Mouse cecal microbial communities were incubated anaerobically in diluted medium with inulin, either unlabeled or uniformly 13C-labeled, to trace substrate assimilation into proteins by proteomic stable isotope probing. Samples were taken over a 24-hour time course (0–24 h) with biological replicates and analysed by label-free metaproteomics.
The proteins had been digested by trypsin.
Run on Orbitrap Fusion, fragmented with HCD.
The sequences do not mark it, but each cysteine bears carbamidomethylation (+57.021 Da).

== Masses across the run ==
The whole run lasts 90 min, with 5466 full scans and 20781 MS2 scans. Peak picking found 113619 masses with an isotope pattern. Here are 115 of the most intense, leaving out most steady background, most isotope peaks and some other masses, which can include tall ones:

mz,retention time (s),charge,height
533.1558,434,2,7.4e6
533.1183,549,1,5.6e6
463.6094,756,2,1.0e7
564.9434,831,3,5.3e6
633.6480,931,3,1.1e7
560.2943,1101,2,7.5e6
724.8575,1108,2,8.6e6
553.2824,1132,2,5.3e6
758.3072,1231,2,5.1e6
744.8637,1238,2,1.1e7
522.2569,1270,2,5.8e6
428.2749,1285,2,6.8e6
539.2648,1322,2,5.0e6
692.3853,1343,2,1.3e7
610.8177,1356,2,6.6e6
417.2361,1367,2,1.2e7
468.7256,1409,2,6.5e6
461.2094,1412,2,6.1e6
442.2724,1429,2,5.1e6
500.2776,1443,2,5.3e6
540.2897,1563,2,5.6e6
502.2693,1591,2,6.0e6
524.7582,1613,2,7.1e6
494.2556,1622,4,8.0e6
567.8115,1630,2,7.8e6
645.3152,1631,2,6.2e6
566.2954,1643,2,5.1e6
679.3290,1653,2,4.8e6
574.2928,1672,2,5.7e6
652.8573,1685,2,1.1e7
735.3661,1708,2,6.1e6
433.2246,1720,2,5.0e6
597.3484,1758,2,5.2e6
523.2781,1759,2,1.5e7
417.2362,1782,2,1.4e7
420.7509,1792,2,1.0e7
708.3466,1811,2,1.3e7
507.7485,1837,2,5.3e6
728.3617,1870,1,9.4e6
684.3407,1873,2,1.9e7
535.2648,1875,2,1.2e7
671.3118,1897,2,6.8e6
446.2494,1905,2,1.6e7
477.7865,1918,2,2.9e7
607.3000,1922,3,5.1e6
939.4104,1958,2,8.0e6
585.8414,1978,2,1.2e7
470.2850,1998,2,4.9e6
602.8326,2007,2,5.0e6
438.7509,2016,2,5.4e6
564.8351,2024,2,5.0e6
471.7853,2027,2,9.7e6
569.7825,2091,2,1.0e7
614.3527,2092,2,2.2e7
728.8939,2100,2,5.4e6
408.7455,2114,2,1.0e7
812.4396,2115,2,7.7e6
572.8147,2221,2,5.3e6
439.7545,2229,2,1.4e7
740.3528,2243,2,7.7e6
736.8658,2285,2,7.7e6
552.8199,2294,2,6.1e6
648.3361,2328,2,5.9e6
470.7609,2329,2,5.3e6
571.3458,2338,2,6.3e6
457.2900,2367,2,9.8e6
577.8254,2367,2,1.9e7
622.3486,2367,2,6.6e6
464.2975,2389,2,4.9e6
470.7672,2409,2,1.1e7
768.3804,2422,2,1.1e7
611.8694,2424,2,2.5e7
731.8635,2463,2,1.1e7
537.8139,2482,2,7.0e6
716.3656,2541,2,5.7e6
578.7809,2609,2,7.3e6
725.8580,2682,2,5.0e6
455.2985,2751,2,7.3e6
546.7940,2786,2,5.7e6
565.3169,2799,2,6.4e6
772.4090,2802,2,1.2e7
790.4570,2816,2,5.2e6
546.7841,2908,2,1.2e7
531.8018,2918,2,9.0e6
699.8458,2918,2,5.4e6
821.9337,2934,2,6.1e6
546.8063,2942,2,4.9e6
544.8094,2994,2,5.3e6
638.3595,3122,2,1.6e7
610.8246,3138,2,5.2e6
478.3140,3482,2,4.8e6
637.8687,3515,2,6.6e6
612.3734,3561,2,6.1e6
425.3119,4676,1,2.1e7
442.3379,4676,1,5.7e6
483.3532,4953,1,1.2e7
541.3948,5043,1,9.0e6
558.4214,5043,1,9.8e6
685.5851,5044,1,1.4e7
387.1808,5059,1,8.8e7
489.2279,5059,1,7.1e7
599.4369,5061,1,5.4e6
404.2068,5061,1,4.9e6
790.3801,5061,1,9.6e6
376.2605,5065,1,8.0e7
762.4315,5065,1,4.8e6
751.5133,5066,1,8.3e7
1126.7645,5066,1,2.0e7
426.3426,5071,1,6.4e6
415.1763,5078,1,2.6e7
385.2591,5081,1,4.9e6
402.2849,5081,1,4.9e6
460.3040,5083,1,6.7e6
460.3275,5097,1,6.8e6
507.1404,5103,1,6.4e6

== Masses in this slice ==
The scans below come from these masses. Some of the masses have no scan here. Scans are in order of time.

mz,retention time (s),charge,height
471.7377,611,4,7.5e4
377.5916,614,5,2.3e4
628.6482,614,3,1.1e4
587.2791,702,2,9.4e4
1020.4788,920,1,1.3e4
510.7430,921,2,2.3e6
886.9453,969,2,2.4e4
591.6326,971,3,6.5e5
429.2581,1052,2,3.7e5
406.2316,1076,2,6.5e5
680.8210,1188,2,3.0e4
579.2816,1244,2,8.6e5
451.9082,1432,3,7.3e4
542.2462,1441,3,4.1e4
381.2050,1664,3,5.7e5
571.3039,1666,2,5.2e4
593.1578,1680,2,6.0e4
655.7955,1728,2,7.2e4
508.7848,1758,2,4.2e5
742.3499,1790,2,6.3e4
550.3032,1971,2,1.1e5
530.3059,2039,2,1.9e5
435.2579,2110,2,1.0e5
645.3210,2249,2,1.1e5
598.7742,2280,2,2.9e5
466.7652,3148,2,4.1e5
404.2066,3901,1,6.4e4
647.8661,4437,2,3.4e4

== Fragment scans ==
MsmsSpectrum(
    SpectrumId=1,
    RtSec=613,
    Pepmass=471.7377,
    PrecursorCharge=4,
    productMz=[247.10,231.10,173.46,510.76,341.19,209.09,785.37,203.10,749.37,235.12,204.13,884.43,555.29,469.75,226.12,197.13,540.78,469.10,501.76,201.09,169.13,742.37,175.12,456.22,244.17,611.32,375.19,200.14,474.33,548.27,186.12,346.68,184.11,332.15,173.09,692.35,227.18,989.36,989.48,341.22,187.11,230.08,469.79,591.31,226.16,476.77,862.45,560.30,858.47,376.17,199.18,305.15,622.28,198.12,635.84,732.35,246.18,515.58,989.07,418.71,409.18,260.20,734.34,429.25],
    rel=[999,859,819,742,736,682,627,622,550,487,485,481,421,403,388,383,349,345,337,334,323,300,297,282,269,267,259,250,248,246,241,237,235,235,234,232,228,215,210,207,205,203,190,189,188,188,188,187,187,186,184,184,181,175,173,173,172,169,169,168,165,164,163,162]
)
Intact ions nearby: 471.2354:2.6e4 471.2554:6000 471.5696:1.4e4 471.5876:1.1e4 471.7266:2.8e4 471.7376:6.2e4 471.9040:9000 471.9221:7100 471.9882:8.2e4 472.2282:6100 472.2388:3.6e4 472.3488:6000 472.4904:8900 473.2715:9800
Peak assignments: y(2) +GK 204.13, y(3) +H 341.19, y(4) +D 456.22, y(5) +V 555.29, y(6) +H 692.35, y(6)^2 346.68, y(7) +G 749.37, y(7)^2 375.19, y(8) +I 862.45, y(10)^2 +GT 510.76, y(14)^3 515.58, b(6)^2 376.17, y(2)-H2O 186.12, y(2)-NH3 187.11, y(10)-H2O^2 501.76, b(2)-NH3 226.12, GHVD internal 409.18, PHCNI internal 622.28
Leading candidate: NKPHCNIGTIGHVDHGK (prob. 0.99)

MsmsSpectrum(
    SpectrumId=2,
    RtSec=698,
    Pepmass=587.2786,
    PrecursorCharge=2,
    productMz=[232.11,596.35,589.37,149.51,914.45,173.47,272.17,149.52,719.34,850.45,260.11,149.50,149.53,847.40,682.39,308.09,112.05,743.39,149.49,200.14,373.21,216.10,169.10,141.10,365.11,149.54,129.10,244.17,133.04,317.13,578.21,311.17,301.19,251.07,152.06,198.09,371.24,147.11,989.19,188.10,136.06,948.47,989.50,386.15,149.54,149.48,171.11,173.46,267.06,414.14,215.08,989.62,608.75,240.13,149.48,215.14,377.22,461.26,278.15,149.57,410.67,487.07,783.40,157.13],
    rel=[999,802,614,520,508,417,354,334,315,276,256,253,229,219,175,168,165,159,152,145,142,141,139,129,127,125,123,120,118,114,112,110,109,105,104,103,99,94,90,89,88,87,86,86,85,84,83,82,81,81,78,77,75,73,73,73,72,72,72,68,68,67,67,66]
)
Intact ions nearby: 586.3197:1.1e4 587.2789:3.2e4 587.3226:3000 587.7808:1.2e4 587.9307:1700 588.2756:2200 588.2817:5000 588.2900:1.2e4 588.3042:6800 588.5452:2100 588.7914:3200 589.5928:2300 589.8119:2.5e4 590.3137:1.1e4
Peak assignments: y(2) +PR 272.17, y(3) +V 371.24, y(6) +PGA 596.35, y(7) +M(ox) 743.39, y(9) +GN 914.45, b(2) +CV 260.11, b(3) +G 317.13, b(5) +NM(ox) 578.21, y(9)-CH4SO 850.45, b(4)-NH3 414.14, a(1) 133.04, a(2) 232.11
Leading candidate: CVGNM(ox)PGAVPR (prob. 0.99)

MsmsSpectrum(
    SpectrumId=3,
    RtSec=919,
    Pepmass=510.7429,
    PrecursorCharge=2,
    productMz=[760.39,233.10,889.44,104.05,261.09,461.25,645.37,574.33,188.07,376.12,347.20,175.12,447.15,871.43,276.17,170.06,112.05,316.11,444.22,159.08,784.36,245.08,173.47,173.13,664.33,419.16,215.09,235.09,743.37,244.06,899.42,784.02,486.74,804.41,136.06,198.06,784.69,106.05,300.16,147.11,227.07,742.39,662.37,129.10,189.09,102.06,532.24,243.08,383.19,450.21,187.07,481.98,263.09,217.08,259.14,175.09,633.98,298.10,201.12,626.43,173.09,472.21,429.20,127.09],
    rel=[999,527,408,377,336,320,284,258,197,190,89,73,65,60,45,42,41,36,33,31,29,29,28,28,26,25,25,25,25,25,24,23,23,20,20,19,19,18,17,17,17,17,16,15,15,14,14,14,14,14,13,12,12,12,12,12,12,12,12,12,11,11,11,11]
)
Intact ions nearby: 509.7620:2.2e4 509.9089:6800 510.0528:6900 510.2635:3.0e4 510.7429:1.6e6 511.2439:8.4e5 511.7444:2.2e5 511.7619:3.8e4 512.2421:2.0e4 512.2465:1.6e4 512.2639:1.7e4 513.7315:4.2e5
Peak assignments: y(1) +R 175.12, y(2) +T 276.17, y(3) +A 347.20, y(4) +N 461.25, y(5) +L 574.33, y(6) +A 645.37, y(7) +D 760.39, y(8) +E 889.44, b(2) +ME 261.09, b(3) +D 376.12, b(4) +A 447.15, y(2)-NH3 259.14, y(4)-NH3 444.22, y(7)-H2O 742.39, y(7)-NH3 743.37, y(8)-H2O 871.43, b(2)-H2O 243.08, a(2) 233.10, a(4) 419.16, DA-CO internal 159.08, AT internal 173.09, DA internal 187.07, ED-CO internal 217.08, ED-H2O internal 227.07, ED internal 245.08, EDA-H2O internal 298.10, DAL internal 300.16, EDA internal 316.11, EDAL internal 429.20, Imm-E 102.06, Imm-M 104.05
Leading candidate: MEDALNATR (prob. 0.99)

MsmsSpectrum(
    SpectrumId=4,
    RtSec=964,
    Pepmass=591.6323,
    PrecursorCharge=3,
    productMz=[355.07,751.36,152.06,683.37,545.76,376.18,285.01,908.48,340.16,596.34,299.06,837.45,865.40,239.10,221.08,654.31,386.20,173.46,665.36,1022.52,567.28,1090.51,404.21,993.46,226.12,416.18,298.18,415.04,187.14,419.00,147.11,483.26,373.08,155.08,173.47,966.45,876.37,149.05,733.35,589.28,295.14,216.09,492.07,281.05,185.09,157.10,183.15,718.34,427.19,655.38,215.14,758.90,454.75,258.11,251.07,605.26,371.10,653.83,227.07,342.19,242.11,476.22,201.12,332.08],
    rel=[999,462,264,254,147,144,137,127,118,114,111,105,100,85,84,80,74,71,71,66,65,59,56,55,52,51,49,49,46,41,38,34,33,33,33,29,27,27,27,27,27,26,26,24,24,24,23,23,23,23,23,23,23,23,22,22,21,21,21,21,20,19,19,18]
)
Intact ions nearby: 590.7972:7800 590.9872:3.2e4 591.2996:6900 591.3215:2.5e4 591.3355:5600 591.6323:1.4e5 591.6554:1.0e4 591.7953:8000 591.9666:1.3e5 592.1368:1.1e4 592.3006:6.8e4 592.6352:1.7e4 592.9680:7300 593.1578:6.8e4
Peak assignments: y(1) +K 147.11, y(4) +GAE 404.21, y(5) +Y 567.28, y(6) +S 654.31, y(7) +P 751.36, y(7)^2 376.18, y(8) +N 865.40, y(10) +GA 993.46, y(11) +P 1090.51, y(11)^2 545.76, y(12)^2 +S 589.28, b(4) 386.20, b(5) +P 483.26, b(6) +L 596.34, b(7) +S 683.37, b(7)^2 342.19, b(9) +PG 837.45, b(10) +A 908.48, b(10)^2 454.75, b(11) +N 1022.52, y(7)-H2O 733.35, b(4)-NH3^2 185.09, b(7)-H2O 665.36, a(7) 655.38, PG internal 155.08, LS internal 201.12, PGA internal 226.12, SPG internal 242.11, AGE internal 258.11, PLS internal 298.18, PGAN internal 340.16, PSYGA internal 476.22, PSYGAE internal 605.26
Leading candidate: KAGEPLSPGANPSYGAEK (prob. 0.99)

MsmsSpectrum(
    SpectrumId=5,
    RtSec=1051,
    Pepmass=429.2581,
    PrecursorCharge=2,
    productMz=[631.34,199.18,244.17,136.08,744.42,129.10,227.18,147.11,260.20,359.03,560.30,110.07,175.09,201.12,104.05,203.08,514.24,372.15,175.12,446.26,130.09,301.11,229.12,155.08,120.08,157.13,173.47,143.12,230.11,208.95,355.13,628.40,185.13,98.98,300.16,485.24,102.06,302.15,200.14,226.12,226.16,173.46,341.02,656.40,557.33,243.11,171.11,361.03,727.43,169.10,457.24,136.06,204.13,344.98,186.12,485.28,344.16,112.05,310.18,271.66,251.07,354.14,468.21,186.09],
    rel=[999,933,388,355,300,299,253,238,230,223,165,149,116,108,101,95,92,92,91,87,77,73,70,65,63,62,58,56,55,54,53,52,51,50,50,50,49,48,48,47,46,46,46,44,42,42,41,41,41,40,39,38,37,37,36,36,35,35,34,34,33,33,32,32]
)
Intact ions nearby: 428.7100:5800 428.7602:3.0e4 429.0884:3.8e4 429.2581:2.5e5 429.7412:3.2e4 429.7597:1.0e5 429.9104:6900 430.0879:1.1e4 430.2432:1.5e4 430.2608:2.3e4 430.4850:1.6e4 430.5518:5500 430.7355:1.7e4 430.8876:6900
Peak assignments: y(1) +K 147.11, y(2) +L 260.20, y(4) +GE 446.26, y(5) +N 560.30, y(6) +A 631.34, y(7) +L 744.42, b(2) +LL 227.18, y(1)-H2O 129.10, y(1)-NH3 130.09, a(2) 199.18, LA-CO internal 157.13, LA internal 185.13, AN internal 186.09, ANG internal 243.11, GEL internal 300.16, NGE internal 301.11, ANGE internal 372.15, Imm-E 102.06
Leading candidate: LLANGELK (prob. 0.99)

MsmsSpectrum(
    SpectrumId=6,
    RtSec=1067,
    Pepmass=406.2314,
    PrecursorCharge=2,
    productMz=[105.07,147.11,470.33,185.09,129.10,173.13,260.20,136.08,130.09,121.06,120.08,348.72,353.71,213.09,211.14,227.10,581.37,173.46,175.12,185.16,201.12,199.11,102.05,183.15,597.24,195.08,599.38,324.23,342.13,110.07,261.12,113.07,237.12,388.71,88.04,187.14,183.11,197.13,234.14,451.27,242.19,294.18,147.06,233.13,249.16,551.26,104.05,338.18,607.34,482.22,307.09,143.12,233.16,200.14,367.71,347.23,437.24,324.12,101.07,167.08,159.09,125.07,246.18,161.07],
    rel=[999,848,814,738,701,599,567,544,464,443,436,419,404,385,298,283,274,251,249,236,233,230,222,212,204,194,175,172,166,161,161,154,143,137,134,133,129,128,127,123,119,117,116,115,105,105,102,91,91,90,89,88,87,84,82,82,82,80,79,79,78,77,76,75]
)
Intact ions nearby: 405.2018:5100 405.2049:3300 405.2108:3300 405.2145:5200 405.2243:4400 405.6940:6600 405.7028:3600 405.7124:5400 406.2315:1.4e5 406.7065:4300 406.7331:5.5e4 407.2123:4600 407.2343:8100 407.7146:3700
Peak assignments: y(1) +K 147.11, y(2) +I 260.20, y(4) +PI 470.33, y(5) +E 599.38, b(2) +PD 213.09, b(3) +E 342.13, y(1)-H2O 129.10, y(1)-NH3 130.09, y(2)-H2O 242.19, y(5)-H2O 581.37, b(2)-H2O 195.08, b(3)-H2O 324.12, a(2) 185.09, PII internal 324.23, Imm-D 88.04, Imm-E 102.05
Leading candidate: PDEPIIK (prob. 0.25); else DPEPILK (prob. 0.15); else DPEPLLK (prob. 0.15); else another sequence or form (prob. 0.45)

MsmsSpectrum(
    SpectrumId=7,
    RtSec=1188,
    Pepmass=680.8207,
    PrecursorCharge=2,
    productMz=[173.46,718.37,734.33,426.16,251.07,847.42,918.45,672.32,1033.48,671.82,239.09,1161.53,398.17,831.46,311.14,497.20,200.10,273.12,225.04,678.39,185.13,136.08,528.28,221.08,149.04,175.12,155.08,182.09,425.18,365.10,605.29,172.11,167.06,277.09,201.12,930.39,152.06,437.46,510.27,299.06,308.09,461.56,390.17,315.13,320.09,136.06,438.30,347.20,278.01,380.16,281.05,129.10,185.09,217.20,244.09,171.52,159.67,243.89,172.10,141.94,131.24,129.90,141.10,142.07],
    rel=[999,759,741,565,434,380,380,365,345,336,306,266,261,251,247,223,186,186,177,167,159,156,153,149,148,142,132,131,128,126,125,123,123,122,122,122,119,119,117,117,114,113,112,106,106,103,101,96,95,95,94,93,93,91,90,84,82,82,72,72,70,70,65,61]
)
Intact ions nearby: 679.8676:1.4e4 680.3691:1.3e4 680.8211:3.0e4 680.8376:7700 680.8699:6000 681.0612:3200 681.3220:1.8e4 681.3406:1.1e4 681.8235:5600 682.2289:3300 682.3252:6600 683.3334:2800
Peak assignments: y(1) +R 175.12, y(3) +AT 347.20, y(5) +EE 605.29, y(6) +E 734.33, y(7) +I 847.42, y(8) +A 918.45, y(9) +D 1033.48, y(10) +Q 1161.53, b(2) +QA 200.10, b(2)-H2O 182.09, b(3)-NH3 311.14, b(4)-H2O 425.18, b(4)-NH3 426.16, b(5)-NH3 497.20, a(2) 172.11, precursor-H2O^2 671.82, AQD internal 315.13, precursor-H2O^2 13C 672.32
Leading candidate: QAQDAIEEEATR (prob. 0.99)

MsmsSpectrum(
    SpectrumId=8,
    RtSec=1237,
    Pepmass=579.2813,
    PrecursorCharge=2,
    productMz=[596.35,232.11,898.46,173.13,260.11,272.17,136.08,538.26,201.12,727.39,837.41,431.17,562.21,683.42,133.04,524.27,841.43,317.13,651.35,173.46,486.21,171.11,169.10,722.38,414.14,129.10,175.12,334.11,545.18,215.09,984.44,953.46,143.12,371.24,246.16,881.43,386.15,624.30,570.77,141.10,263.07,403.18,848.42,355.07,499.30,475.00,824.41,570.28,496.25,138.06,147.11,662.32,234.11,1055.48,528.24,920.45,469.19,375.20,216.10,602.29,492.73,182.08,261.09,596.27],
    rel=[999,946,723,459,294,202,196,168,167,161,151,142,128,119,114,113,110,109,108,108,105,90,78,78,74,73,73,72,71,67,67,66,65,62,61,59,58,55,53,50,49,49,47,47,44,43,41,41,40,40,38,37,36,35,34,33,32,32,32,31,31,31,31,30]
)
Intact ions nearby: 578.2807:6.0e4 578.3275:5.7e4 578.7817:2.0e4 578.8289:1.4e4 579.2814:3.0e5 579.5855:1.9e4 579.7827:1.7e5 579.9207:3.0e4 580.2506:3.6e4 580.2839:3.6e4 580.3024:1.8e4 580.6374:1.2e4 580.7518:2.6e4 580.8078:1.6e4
Compared with scan 2, this peptide measures about 15.99 Da lighter. Recurring here: that scan's b(2), b(3), y(2), y(3) and y(6). Shifted by that mass: scan 2's b(5) to 562.21, y(7) to 727.39, y(9) to 898.46.
Peak assignments: y(1) +R 175.12, y(2) +P 272.17, y(3) +V 371.24, y(5) +GA 499.30, y(6) +P 596.35, y(7) +M 727.39, y(8) +N 841.43, y(9) +G 898.46, b(2) +CV 260.11, b(3) +G 317.13, b(4) +N 431.17, b(5) +M 562.21, y(8)-NH3 824.41, y(9)-NH3 881.43, b(4)-NH3 414.14, b(5)-NH3 545.18, a(1) 133.04, a(2) 232.11, a(4) 403.18, precursor-H2O^2 570.28, precursor-NH3^2 570.77, AV-CO internal 143.12, AV internal 171.11
Leading candidate: CVGNMPGAVPR (prob. 0.99)

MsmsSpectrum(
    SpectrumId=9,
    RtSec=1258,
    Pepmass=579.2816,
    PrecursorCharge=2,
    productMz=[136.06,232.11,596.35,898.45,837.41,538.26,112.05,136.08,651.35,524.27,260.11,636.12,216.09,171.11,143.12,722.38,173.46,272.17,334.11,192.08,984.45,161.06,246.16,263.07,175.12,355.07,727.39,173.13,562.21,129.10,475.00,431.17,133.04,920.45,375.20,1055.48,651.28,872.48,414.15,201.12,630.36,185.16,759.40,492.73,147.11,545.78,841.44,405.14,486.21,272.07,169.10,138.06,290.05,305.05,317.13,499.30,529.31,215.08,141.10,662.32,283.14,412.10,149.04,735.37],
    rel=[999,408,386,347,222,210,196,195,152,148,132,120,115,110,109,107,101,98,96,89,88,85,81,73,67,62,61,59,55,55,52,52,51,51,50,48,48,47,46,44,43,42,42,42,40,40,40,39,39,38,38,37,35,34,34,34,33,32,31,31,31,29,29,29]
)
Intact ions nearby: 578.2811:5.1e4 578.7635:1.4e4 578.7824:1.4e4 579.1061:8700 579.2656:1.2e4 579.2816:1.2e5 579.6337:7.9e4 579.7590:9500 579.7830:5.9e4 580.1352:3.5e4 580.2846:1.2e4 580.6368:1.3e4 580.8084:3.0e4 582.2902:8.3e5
Same precursor as scan 8 and at about the same time. Shared peaks include scan 8's b(5), y(1), y(2), y(5), y(6), y(7), y(8) and y(9).
Peak assignments: y(1) +R 175.12, y(2) +P 272.17, y(5) +GAV 499.30, y(6) +P 596.35, y(7) +M 727.39, y(8) +N 841.44, y(9) +G 898.45, b(2) +CV 260.11, b(3) +G 317.13, b(4) +N 431.17, b(5) +M 562.21, b(4)-NH3 414.15, a(1) 133.04, a(2) 232.11
Leading candidate: CVGNMPGAVPR (prob. 0.99)

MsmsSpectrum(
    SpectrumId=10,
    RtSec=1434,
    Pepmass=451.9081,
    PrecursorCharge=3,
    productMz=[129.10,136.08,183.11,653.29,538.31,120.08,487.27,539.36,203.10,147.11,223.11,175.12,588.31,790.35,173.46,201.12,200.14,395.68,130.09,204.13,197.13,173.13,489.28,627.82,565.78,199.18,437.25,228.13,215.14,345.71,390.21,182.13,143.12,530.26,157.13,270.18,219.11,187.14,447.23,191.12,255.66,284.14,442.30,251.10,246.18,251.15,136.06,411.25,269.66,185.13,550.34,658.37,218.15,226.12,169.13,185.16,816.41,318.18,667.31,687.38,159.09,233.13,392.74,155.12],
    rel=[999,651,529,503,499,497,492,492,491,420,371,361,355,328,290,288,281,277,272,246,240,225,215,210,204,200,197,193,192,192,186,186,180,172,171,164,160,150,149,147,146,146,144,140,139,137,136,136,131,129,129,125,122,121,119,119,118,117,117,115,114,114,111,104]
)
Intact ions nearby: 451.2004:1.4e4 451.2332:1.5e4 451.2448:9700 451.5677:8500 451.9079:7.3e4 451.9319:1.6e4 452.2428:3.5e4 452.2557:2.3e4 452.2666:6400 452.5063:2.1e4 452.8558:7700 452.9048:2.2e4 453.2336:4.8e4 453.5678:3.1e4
Peak assignments: y(1) +K 147.11, y(2) +G 204.13, y(3) +W 390.21, y(4) +P 487.27, y(5) +T 588.31, y(7) +PM 816.41, y(11)^2 627.82, b(5) 538.31, b(5)^2 269.66, b(6)^2 +P 318.18, y(1)-NH3 130.09, a(2) 129.10, Imm-W 159.09
Leading candidate: VGRPQPMTPWGK (prob. 0.99)

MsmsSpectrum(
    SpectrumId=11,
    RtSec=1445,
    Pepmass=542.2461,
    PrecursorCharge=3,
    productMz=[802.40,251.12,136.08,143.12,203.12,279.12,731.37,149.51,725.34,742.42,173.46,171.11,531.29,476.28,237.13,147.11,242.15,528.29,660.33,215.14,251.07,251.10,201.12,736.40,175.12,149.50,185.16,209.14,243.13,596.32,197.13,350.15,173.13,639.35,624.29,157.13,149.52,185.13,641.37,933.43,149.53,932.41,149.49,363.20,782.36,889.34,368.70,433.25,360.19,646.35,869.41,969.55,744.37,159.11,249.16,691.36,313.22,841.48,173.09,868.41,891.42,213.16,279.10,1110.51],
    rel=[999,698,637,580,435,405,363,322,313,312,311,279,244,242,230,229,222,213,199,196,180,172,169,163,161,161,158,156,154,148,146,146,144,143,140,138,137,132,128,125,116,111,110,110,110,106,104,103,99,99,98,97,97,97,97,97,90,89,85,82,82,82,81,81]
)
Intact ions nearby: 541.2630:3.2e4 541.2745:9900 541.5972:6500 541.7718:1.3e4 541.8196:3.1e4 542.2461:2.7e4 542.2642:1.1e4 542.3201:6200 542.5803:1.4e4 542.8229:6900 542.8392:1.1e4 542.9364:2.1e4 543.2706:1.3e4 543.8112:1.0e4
Peak assignments: y(1) +R 175.12, y(3) +TS 363.20, y(4) +L 476.28, y(5) +Y 639.35, y(6) +P 736.40, y(6)^2 368.70, b(8) 889.34, y(6)-NH3^2 360.19, Imm-Y 136.08
Leading candidate: GHETYGEDPYLTSR (prob. 0.90)

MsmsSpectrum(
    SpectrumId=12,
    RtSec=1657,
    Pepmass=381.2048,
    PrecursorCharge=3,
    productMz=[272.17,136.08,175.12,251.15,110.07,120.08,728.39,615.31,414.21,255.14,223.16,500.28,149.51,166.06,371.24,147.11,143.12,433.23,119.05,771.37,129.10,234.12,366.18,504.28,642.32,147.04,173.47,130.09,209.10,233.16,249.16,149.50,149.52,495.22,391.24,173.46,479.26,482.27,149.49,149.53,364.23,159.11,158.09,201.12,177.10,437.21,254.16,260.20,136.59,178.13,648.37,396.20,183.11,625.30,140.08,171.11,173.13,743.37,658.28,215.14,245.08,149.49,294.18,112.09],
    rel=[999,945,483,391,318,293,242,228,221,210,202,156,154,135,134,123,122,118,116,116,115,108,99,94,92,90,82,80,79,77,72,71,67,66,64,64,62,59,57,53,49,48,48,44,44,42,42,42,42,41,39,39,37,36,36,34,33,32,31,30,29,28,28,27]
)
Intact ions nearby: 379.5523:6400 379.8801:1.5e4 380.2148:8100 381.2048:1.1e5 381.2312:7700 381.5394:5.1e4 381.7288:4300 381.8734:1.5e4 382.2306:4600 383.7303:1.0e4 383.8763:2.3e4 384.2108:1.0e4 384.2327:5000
Peak assignments: y(1) +R 175.12, y(2) +P 272.17, y(2)^2 136.59, y(3) +V 371.24, y(4) +E 500.28, y(5) +D 615.31, y(6) +I 728.39, y(7)^2 +H 433.23, b(3) +YLH 414.21, b(5) +ID 642.32, b(6) +E 771.37, y(1)-NH3 158.09, y(2)-H2O 254.16, y(2)-NH3 255.14, y(4)-H2O 482.27, b(3)-H2O 396.20, a(2) 249.16, a(6) 743.37, LH-CO internal 223.16, DE internal 245.08, LH internal 251.15, LHI internal 364.23, HID internal 366.18, LHID internal 479.26, HIDE internal 495.22, Imm-H 110.07, Imm-R-NH3 112.09, Imm-Y 136.08
Leading candidate: YLHIDEVPR (prob. 0.99)

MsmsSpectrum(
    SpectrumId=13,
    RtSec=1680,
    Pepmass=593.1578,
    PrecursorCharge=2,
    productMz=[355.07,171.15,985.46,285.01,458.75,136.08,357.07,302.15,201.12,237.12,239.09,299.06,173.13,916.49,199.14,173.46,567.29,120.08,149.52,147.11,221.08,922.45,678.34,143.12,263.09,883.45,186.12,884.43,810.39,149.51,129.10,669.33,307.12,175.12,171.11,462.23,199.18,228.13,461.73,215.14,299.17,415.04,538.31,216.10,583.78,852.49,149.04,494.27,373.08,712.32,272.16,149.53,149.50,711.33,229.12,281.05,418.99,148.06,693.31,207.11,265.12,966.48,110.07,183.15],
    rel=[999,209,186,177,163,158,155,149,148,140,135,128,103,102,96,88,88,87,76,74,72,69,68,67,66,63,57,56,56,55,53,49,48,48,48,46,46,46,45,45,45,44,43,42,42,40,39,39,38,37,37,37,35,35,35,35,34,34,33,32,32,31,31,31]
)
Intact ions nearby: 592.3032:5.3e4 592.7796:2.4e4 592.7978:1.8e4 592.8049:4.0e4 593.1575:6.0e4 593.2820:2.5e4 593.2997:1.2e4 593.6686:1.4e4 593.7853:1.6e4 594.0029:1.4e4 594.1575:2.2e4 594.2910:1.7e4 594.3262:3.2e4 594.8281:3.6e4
Peak assignments: -
Leading candidate: no reliable match

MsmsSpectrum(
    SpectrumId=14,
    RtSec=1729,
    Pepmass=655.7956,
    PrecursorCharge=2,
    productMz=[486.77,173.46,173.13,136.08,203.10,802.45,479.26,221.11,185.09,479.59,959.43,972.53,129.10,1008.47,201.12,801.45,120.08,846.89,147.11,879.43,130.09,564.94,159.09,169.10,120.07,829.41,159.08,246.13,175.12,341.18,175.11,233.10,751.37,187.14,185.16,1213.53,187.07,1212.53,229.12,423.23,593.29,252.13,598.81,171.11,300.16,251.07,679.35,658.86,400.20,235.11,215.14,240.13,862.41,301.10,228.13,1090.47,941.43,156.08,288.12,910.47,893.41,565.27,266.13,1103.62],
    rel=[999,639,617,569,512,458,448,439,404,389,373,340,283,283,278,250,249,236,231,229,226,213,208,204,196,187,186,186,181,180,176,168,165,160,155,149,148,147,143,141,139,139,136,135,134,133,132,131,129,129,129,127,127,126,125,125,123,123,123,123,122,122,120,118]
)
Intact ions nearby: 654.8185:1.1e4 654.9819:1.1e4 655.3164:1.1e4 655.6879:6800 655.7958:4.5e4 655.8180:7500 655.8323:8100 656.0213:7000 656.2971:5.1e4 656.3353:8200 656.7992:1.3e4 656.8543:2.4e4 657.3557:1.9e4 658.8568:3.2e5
Peak assignments: y(1) +T 120.07, y(2) +T 221.11, b(3) +YVH 400.20, b(8) 959.43, b(9) +M 1090.47, y(2)-H2O 203.10, b(8)-H2O 941.43, Imm-Y 136.08, Imm-W 159.09
Leading candidate: YVHQTSWGMTT (prob. 0.65); else another sequence or form (prob. 0.35)

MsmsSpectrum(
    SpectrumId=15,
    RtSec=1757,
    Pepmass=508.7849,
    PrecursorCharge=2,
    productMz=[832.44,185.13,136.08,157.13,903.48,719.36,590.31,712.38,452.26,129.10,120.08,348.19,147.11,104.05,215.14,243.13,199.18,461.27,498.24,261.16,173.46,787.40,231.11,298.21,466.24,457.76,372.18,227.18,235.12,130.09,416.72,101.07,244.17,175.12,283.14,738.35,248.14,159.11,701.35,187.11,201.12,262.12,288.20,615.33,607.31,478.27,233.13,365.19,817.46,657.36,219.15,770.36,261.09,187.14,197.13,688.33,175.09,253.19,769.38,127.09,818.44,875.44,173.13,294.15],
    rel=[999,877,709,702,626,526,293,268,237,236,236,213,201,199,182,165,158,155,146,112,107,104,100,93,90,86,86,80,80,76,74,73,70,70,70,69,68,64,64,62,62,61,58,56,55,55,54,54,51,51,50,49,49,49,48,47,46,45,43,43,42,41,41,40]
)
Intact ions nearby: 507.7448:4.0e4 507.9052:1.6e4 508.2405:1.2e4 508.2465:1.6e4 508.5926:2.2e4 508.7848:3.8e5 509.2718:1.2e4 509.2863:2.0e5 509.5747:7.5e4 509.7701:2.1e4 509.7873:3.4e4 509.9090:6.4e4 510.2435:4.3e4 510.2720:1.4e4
Peak assignments: -
Leading candidate: unknown

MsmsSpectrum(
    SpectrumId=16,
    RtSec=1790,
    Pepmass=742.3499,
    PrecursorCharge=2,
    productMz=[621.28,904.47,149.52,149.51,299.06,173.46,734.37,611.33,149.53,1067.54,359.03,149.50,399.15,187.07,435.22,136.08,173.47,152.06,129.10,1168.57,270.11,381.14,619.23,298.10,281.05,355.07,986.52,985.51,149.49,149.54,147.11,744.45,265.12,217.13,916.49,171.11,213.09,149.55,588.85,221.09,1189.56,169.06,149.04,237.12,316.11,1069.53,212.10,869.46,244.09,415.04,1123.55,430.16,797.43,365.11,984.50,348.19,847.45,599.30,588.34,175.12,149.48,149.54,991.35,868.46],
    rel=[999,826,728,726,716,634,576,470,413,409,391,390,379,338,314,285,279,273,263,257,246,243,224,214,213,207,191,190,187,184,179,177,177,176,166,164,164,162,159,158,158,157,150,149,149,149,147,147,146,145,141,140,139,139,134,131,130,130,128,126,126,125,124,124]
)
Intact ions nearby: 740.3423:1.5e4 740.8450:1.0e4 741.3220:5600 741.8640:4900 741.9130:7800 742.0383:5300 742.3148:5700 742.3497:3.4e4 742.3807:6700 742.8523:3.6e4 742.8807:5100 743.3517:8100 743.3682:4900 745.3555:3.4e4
Peak assignments: y(1) +K 147.11, y(4) +GSG 348.19, y(5) +S 435.22, y(7) +GE 621.28, y(8) +I 734.37, y(9) +L 847.45, y(10) +G 904.47, y(11) +Y 1067.54, b(2) +EG 187.07, b(3) +E 316.11, y(1)-H2O 129.10, b(2)-H2O 169.06, b(3)-H2O 298.10, b(4)-H2O 399.15, b(6)-H2O 619.23, Imm-Y 136.08
Leading candidate: EGETYGLIGESGSGK (prob. 0.99)

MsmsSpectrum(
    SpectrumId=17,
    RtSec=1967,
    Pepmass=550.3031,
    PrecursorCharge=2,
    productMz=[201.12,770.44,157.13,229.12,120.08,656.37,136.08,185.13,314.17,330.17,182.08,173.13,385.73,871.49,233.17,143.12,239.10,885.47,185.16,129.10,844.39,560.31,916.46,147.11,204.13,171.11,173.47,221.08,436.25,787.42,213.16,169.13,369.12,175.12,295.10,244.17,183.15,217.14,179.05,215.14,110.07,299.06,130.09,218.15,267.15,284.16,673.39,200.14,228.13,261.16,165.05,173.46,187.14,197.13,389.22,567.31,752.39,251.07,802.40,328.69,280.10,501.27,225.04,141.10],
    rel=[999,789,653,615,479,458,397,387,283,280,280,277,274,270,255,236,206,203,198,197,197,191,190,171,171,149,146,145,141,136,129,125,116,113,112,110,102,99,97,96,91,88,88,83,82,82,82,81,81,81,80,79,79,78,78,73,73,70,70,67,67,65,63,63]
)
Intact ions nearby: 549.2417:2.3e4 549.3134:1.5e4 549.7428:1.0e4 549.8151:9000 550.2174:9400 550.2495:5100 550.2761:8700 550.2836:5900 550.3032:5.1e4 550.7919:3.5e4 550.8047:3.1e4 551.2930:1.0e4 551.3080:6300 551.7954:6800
Peak assignments: y(1) +K 147.11, y(2) +G 204.13, y(5) +LQD 560.31, y(6) +I 673.39, y(7) +P 770.44, y(7)^2 385.73, y(8) +T 871.49, y(8)^2 436.25, b(2) +DI 229.12, b(3) +T 330.17, y(1)-H2O 129.10, y(1)-NH3 130.09, a(2) 201.12, PILQD internal 567.31
Leading candidate: DITPILQDGK (prob. 0.99)

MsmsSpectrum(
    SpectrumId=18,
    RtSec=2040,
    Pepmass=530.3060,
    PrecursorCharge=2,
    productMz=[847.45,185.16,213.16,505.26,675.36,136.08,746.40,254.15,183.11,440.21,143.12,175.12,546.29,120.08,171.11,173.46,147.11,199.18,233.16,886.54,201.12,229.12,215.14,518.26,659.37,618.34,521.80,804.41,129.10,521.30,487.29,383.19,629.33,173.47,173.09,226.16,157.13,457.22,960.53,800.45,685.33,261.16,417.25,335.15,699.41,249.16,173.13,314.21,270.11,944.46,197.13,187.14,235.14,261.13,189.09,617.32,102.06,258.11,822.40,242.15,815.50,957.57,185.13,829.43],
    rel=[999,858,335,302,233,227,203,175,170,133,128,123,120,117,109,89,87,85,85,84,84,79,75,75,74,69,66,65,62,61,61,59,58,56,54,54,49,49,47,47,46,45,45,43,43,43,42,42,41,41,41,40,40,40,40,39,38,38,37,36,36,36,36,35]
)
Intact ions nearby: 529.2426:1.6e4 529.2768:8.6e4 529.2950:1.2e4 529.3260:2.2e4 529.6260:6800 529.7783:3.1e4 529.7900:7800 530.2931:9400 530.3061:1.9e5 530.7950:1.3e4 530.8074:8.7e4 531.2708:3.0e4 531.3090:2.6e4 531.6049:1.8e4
Peak assignments: y(1) +R 175.12, y(3) +LE 417.25, y(4) +E 546.29, y(5) +L 659.37, y(6) +S 746.40, y(7) +T 847.45, y(8) +I 960.53, b(2) +VI 213.16, b(3) +T 314.21, a(2) 185.16, precursor-H2O^2 521.30, precursor-NH3^2 521.80, SL-CO internal 173.13, SL-H2O internal 183.11, IT-CO internal 187.14, TS internal 189.09, IT-H2O internal 197.13, SL internal 201.12, IT internal 215.14, Imm-E 102.06
Leading candidate: VITSLELER (prob. 0.99)

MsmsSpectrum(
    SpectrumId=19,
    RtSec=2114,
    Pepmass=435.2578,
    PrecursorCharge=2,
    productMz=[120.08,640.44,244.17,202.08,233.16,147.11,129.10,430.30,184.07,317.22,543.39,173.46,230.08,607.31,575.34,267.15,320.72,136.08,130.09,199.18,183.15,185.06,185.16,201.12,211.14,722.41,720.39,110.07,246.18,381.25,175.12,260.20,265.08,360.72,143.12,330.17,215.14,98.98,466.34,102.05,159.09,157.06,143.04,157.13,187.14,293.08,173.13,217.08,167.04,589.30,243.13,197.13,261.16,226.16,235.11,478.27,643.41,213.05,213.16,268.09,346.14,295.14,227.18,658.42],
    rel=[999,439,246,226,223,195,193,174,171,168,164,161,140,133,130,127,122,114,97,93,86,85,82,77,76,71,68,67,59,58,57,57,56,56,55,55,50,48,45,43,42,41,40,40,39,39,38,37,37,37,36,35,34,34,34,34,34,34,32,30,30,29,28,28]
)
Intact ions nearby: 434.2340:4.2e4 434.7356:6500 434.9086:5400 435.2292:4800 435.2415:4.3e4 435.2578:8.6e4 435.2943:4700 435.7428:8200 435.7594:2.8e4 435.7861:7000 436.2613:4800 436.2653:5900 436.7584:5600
Peak assignments: y(1) +K 147.11, y(2) +L 260.20, y(3) +G 317.22, y(4) +L 430.30, y(5) +L 543.39, y(6) +P 640.44, y(6)^2 320.72, b(2) +ND 230.08, y(1)-H2O 129.10, y(1)-NH3 130.09, b(2)-NH3 213.05, a(2) 202.08, PLLG internal 381.25
Leading candidate: NDPLLGLK (prob. 0.99)

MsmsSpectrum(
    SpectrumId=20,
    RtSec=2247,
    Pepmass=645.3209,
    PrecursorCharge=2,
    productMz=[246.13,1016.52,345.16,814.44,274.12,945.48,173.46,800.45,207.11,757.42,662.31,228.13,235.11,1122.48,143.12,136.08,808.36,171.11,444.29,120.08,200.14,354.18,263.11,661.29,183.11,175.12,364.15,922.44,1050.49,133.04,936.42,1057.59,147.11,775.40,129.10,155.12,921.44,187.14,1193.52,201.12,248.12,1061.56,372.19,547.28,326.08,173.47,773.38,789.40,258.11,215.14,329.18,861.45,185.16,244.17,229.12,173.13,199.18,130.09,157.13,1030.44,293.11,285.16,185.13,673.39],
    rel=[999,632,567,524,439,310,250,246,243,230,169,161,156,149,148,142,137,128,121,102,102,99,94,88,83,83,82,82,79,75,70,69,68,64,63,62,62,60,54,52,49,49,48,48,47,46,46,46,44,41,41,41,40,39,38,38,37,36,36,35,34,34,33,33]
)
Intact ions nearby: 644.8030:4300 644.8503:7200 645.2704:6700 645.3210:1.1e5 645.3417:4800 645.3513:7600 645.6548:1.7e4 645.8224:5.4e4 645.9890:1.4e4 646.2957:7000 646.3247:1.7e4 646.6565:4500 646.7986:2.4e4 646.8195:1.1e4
Peak assignments: y(1) +R 175.12, y(4) +GLV 444.29, y(7) +PTD 757.42, y(8) +G 814.44, y(9) +M 945.48, y(10) +A 1016.52, b(2) +CI 274.12, b(3) +A 345.16, a(1) 133.04, a(2) 246.13, GL-CO internal 143.12, IA-CO internal 157.13, GL internal 171.11, IA internal 185.13
Leading candidate: CIAMGPTDGLVR (prob. 0.99)

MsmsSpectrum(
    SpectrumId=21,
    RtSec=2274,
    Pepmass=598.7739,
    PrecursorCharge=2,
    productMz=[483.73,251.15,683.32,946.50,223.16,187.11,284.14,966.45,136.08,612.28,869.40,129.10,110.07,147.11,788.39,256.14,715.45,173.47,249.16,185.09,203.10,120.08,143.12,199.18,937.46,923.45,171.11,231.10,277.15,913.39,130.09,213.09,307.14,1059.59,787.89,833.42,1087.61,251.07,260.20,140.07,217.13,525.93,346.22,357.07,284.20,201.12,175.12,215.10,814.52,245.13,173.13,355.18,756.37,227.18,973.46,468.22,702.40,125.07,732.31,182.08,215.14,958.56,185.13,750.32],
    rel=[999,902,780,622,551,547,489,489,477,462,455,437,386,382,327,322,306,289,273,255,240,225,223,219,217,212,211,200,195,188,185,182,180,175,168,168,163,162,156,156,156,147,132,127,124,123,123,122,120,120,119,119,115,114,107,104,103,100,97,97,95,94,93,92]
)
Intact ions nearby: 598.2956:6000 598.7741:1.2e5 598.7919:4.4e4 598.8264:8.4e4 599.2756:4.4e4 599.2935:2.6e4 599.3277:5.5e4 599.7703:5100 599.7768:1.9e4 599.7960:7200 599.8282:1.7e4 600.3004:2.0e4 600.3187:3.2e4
Peak assignments: y(1) +K 147.11, y(2) +C 307.14, y(5) +GTF 612.28, y(6) +A 683.32, y(7) +W 869.40, y(8) +P 966.45, y(8)^2 483.73, b(2) +ET 231.10, y(1)-H2O 129.10, y(1)-NH3 130.09, b(2)-H2O 213.09, a(2) 203.10, PWA internal 355.18, Imm-F 120.08
Leading candidate: ETPWAGTFCK (prob. 0.99)

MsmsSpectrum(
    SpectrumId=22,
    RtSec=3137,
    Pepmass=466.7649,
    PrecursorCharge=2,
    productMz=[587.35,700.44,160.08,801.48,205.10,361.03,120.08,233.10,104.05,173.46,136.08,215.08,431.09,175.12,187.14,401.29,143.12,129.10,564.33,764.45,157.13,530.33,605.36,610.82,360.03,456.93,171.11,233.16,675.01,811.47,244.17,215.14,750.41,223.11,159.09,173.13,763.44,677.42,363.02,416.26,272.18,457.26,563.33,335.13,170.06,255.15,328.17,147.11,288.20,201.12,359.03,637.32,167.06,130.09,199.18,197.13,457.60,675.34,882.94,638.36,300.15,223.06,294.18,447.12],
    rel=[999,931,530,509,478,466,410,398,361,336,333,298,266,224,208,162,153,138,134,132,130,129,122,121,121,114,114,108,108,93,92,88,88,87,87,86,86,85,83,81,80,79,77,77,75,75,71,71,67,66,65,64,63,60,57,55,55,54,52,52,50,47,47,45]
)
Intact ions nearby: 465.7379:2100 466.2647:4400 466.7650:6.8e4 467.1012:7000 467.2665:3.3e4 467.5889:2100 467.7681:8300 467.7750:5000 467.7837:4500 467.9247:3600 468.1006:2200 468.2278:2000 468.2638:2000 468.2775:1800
Peak assignments: y(1) +R 175.12, y(2) +L 288.20, y(3) +I 401.29, y(4) +E 530.33, y(5) +G 587.35, y(5)^2 294.18, y(6) +I 700.44, y(7) +T 801.48, b(2) +MT 233.10, b(2)-H2O 215.08, b(3)-H2O 328.17, a(2) 205.10, IG-CO internal 143.12, IG internal 171.11, TI-CO internal 187.14, TI-H2O internal 197.13, TI internal 215.14, IGE internal 300.15, Imm-M 104.05
Leading candidate: MTIGEILR (prob. 0.99)

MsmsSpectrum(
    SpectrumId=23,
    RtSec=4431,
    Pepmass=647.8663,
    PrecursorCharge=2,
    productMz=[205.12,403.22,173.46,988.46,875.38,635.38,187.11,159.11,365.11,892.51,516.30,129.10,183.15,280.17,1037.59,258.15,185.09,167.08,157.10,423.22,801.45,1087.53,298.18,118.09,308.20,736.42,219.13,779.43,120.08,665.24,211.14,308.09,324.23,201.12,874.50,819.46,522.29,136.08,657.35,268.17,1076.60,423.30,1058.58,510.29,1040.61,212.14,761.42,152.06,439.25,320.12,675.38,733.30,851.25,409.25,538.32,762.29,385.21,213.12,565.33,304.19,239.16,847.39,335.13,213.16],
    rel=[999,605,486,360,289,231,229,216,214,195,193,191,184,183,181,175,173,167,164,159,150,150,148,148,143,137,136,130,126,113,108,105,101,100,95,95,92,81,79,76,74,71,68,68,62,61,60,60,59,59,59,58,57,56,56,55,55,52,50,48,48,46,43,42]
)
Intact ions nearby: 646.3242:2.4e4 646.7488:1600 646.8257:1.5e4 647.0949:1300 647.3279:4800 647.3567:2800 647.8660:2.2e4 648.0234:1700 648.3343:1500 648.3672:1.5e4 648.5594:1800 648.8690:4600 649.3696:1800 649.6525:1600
Peak assignments: y(2) +LS 219.13, y(4) +PS 403.22, y(5) +L 516.30, y(10) 1037.59, b(2) +GV 157.10, b(3) +T 258.15, b(6) +PPI 565.33, b(8) +DV 779.43, b(9) +L 892.51, b(11) +PS 1076.60, y(2)-H2O 201.12, y(4)-H2O 385.21, b(8)-H2O 761.42, b(9)-H2O 874.50, b(11)-H2O 1058.58, a(2) 129.10, VTP-H2O internal 280.17, VTP internal 298.18, PPI internal 308.20, TPPI internal 409.25, PPID internal 423.22, PPIDV internal 522.29, PIDVL internal 538.32, PPIDVL internal 635.38
Leading candidate: GVTPPIDVLPSLS (prob. 0.99)

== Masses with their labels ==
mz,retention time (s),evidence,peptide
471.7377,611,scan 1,NKPHCNIGTIGHVDHGK
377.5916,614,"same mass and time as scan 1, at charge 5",NKPHCNIGTIGHVDHGK
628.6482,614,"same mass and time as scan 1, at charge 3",NKPHCNIGTIGHVDHGK
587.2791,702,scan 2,CVGNM(ox)PGAVPR
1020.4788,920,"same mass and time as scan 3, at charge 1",MEDALNATR
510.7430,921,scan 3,MEDALNATR
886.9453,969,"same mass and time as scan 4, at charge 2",KAGEPLSPGANPSYGAEK
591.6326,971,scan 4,KAGEPLSPGANPSYGAEK
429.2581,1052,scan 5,LLANGELK
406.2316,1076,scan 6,PDEPIIK (only a guess)
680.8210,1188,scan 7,QAQDAIEEEATR
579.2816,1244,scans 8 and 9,CVGNMPGAVPR
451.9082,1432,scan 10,VGRPQPMTPWGK
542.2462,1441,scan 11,GHETYGEDPYLTSR
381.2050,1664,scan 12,YLHIDEVPR
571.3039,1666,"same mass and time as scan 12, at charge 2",YLHIDEVPR
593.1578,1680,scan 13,unassigned
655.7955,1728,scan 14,YVHQTSWGMTT (uncertain)
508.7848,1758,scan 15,unassigned
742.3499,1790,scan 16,EGETYGLIGESGSGK
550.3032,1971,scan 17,DITPILQDGK
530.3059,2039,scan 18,VITSLELER
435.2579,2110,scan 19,NDPLLGLK
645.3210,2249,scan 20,CIAMGPTDGLVR
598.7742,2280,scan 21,ETPWAGTFCK
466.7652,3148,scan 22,MTIGEILR
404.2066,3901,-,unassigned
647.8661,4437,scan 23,GVTPPIDVLPSLS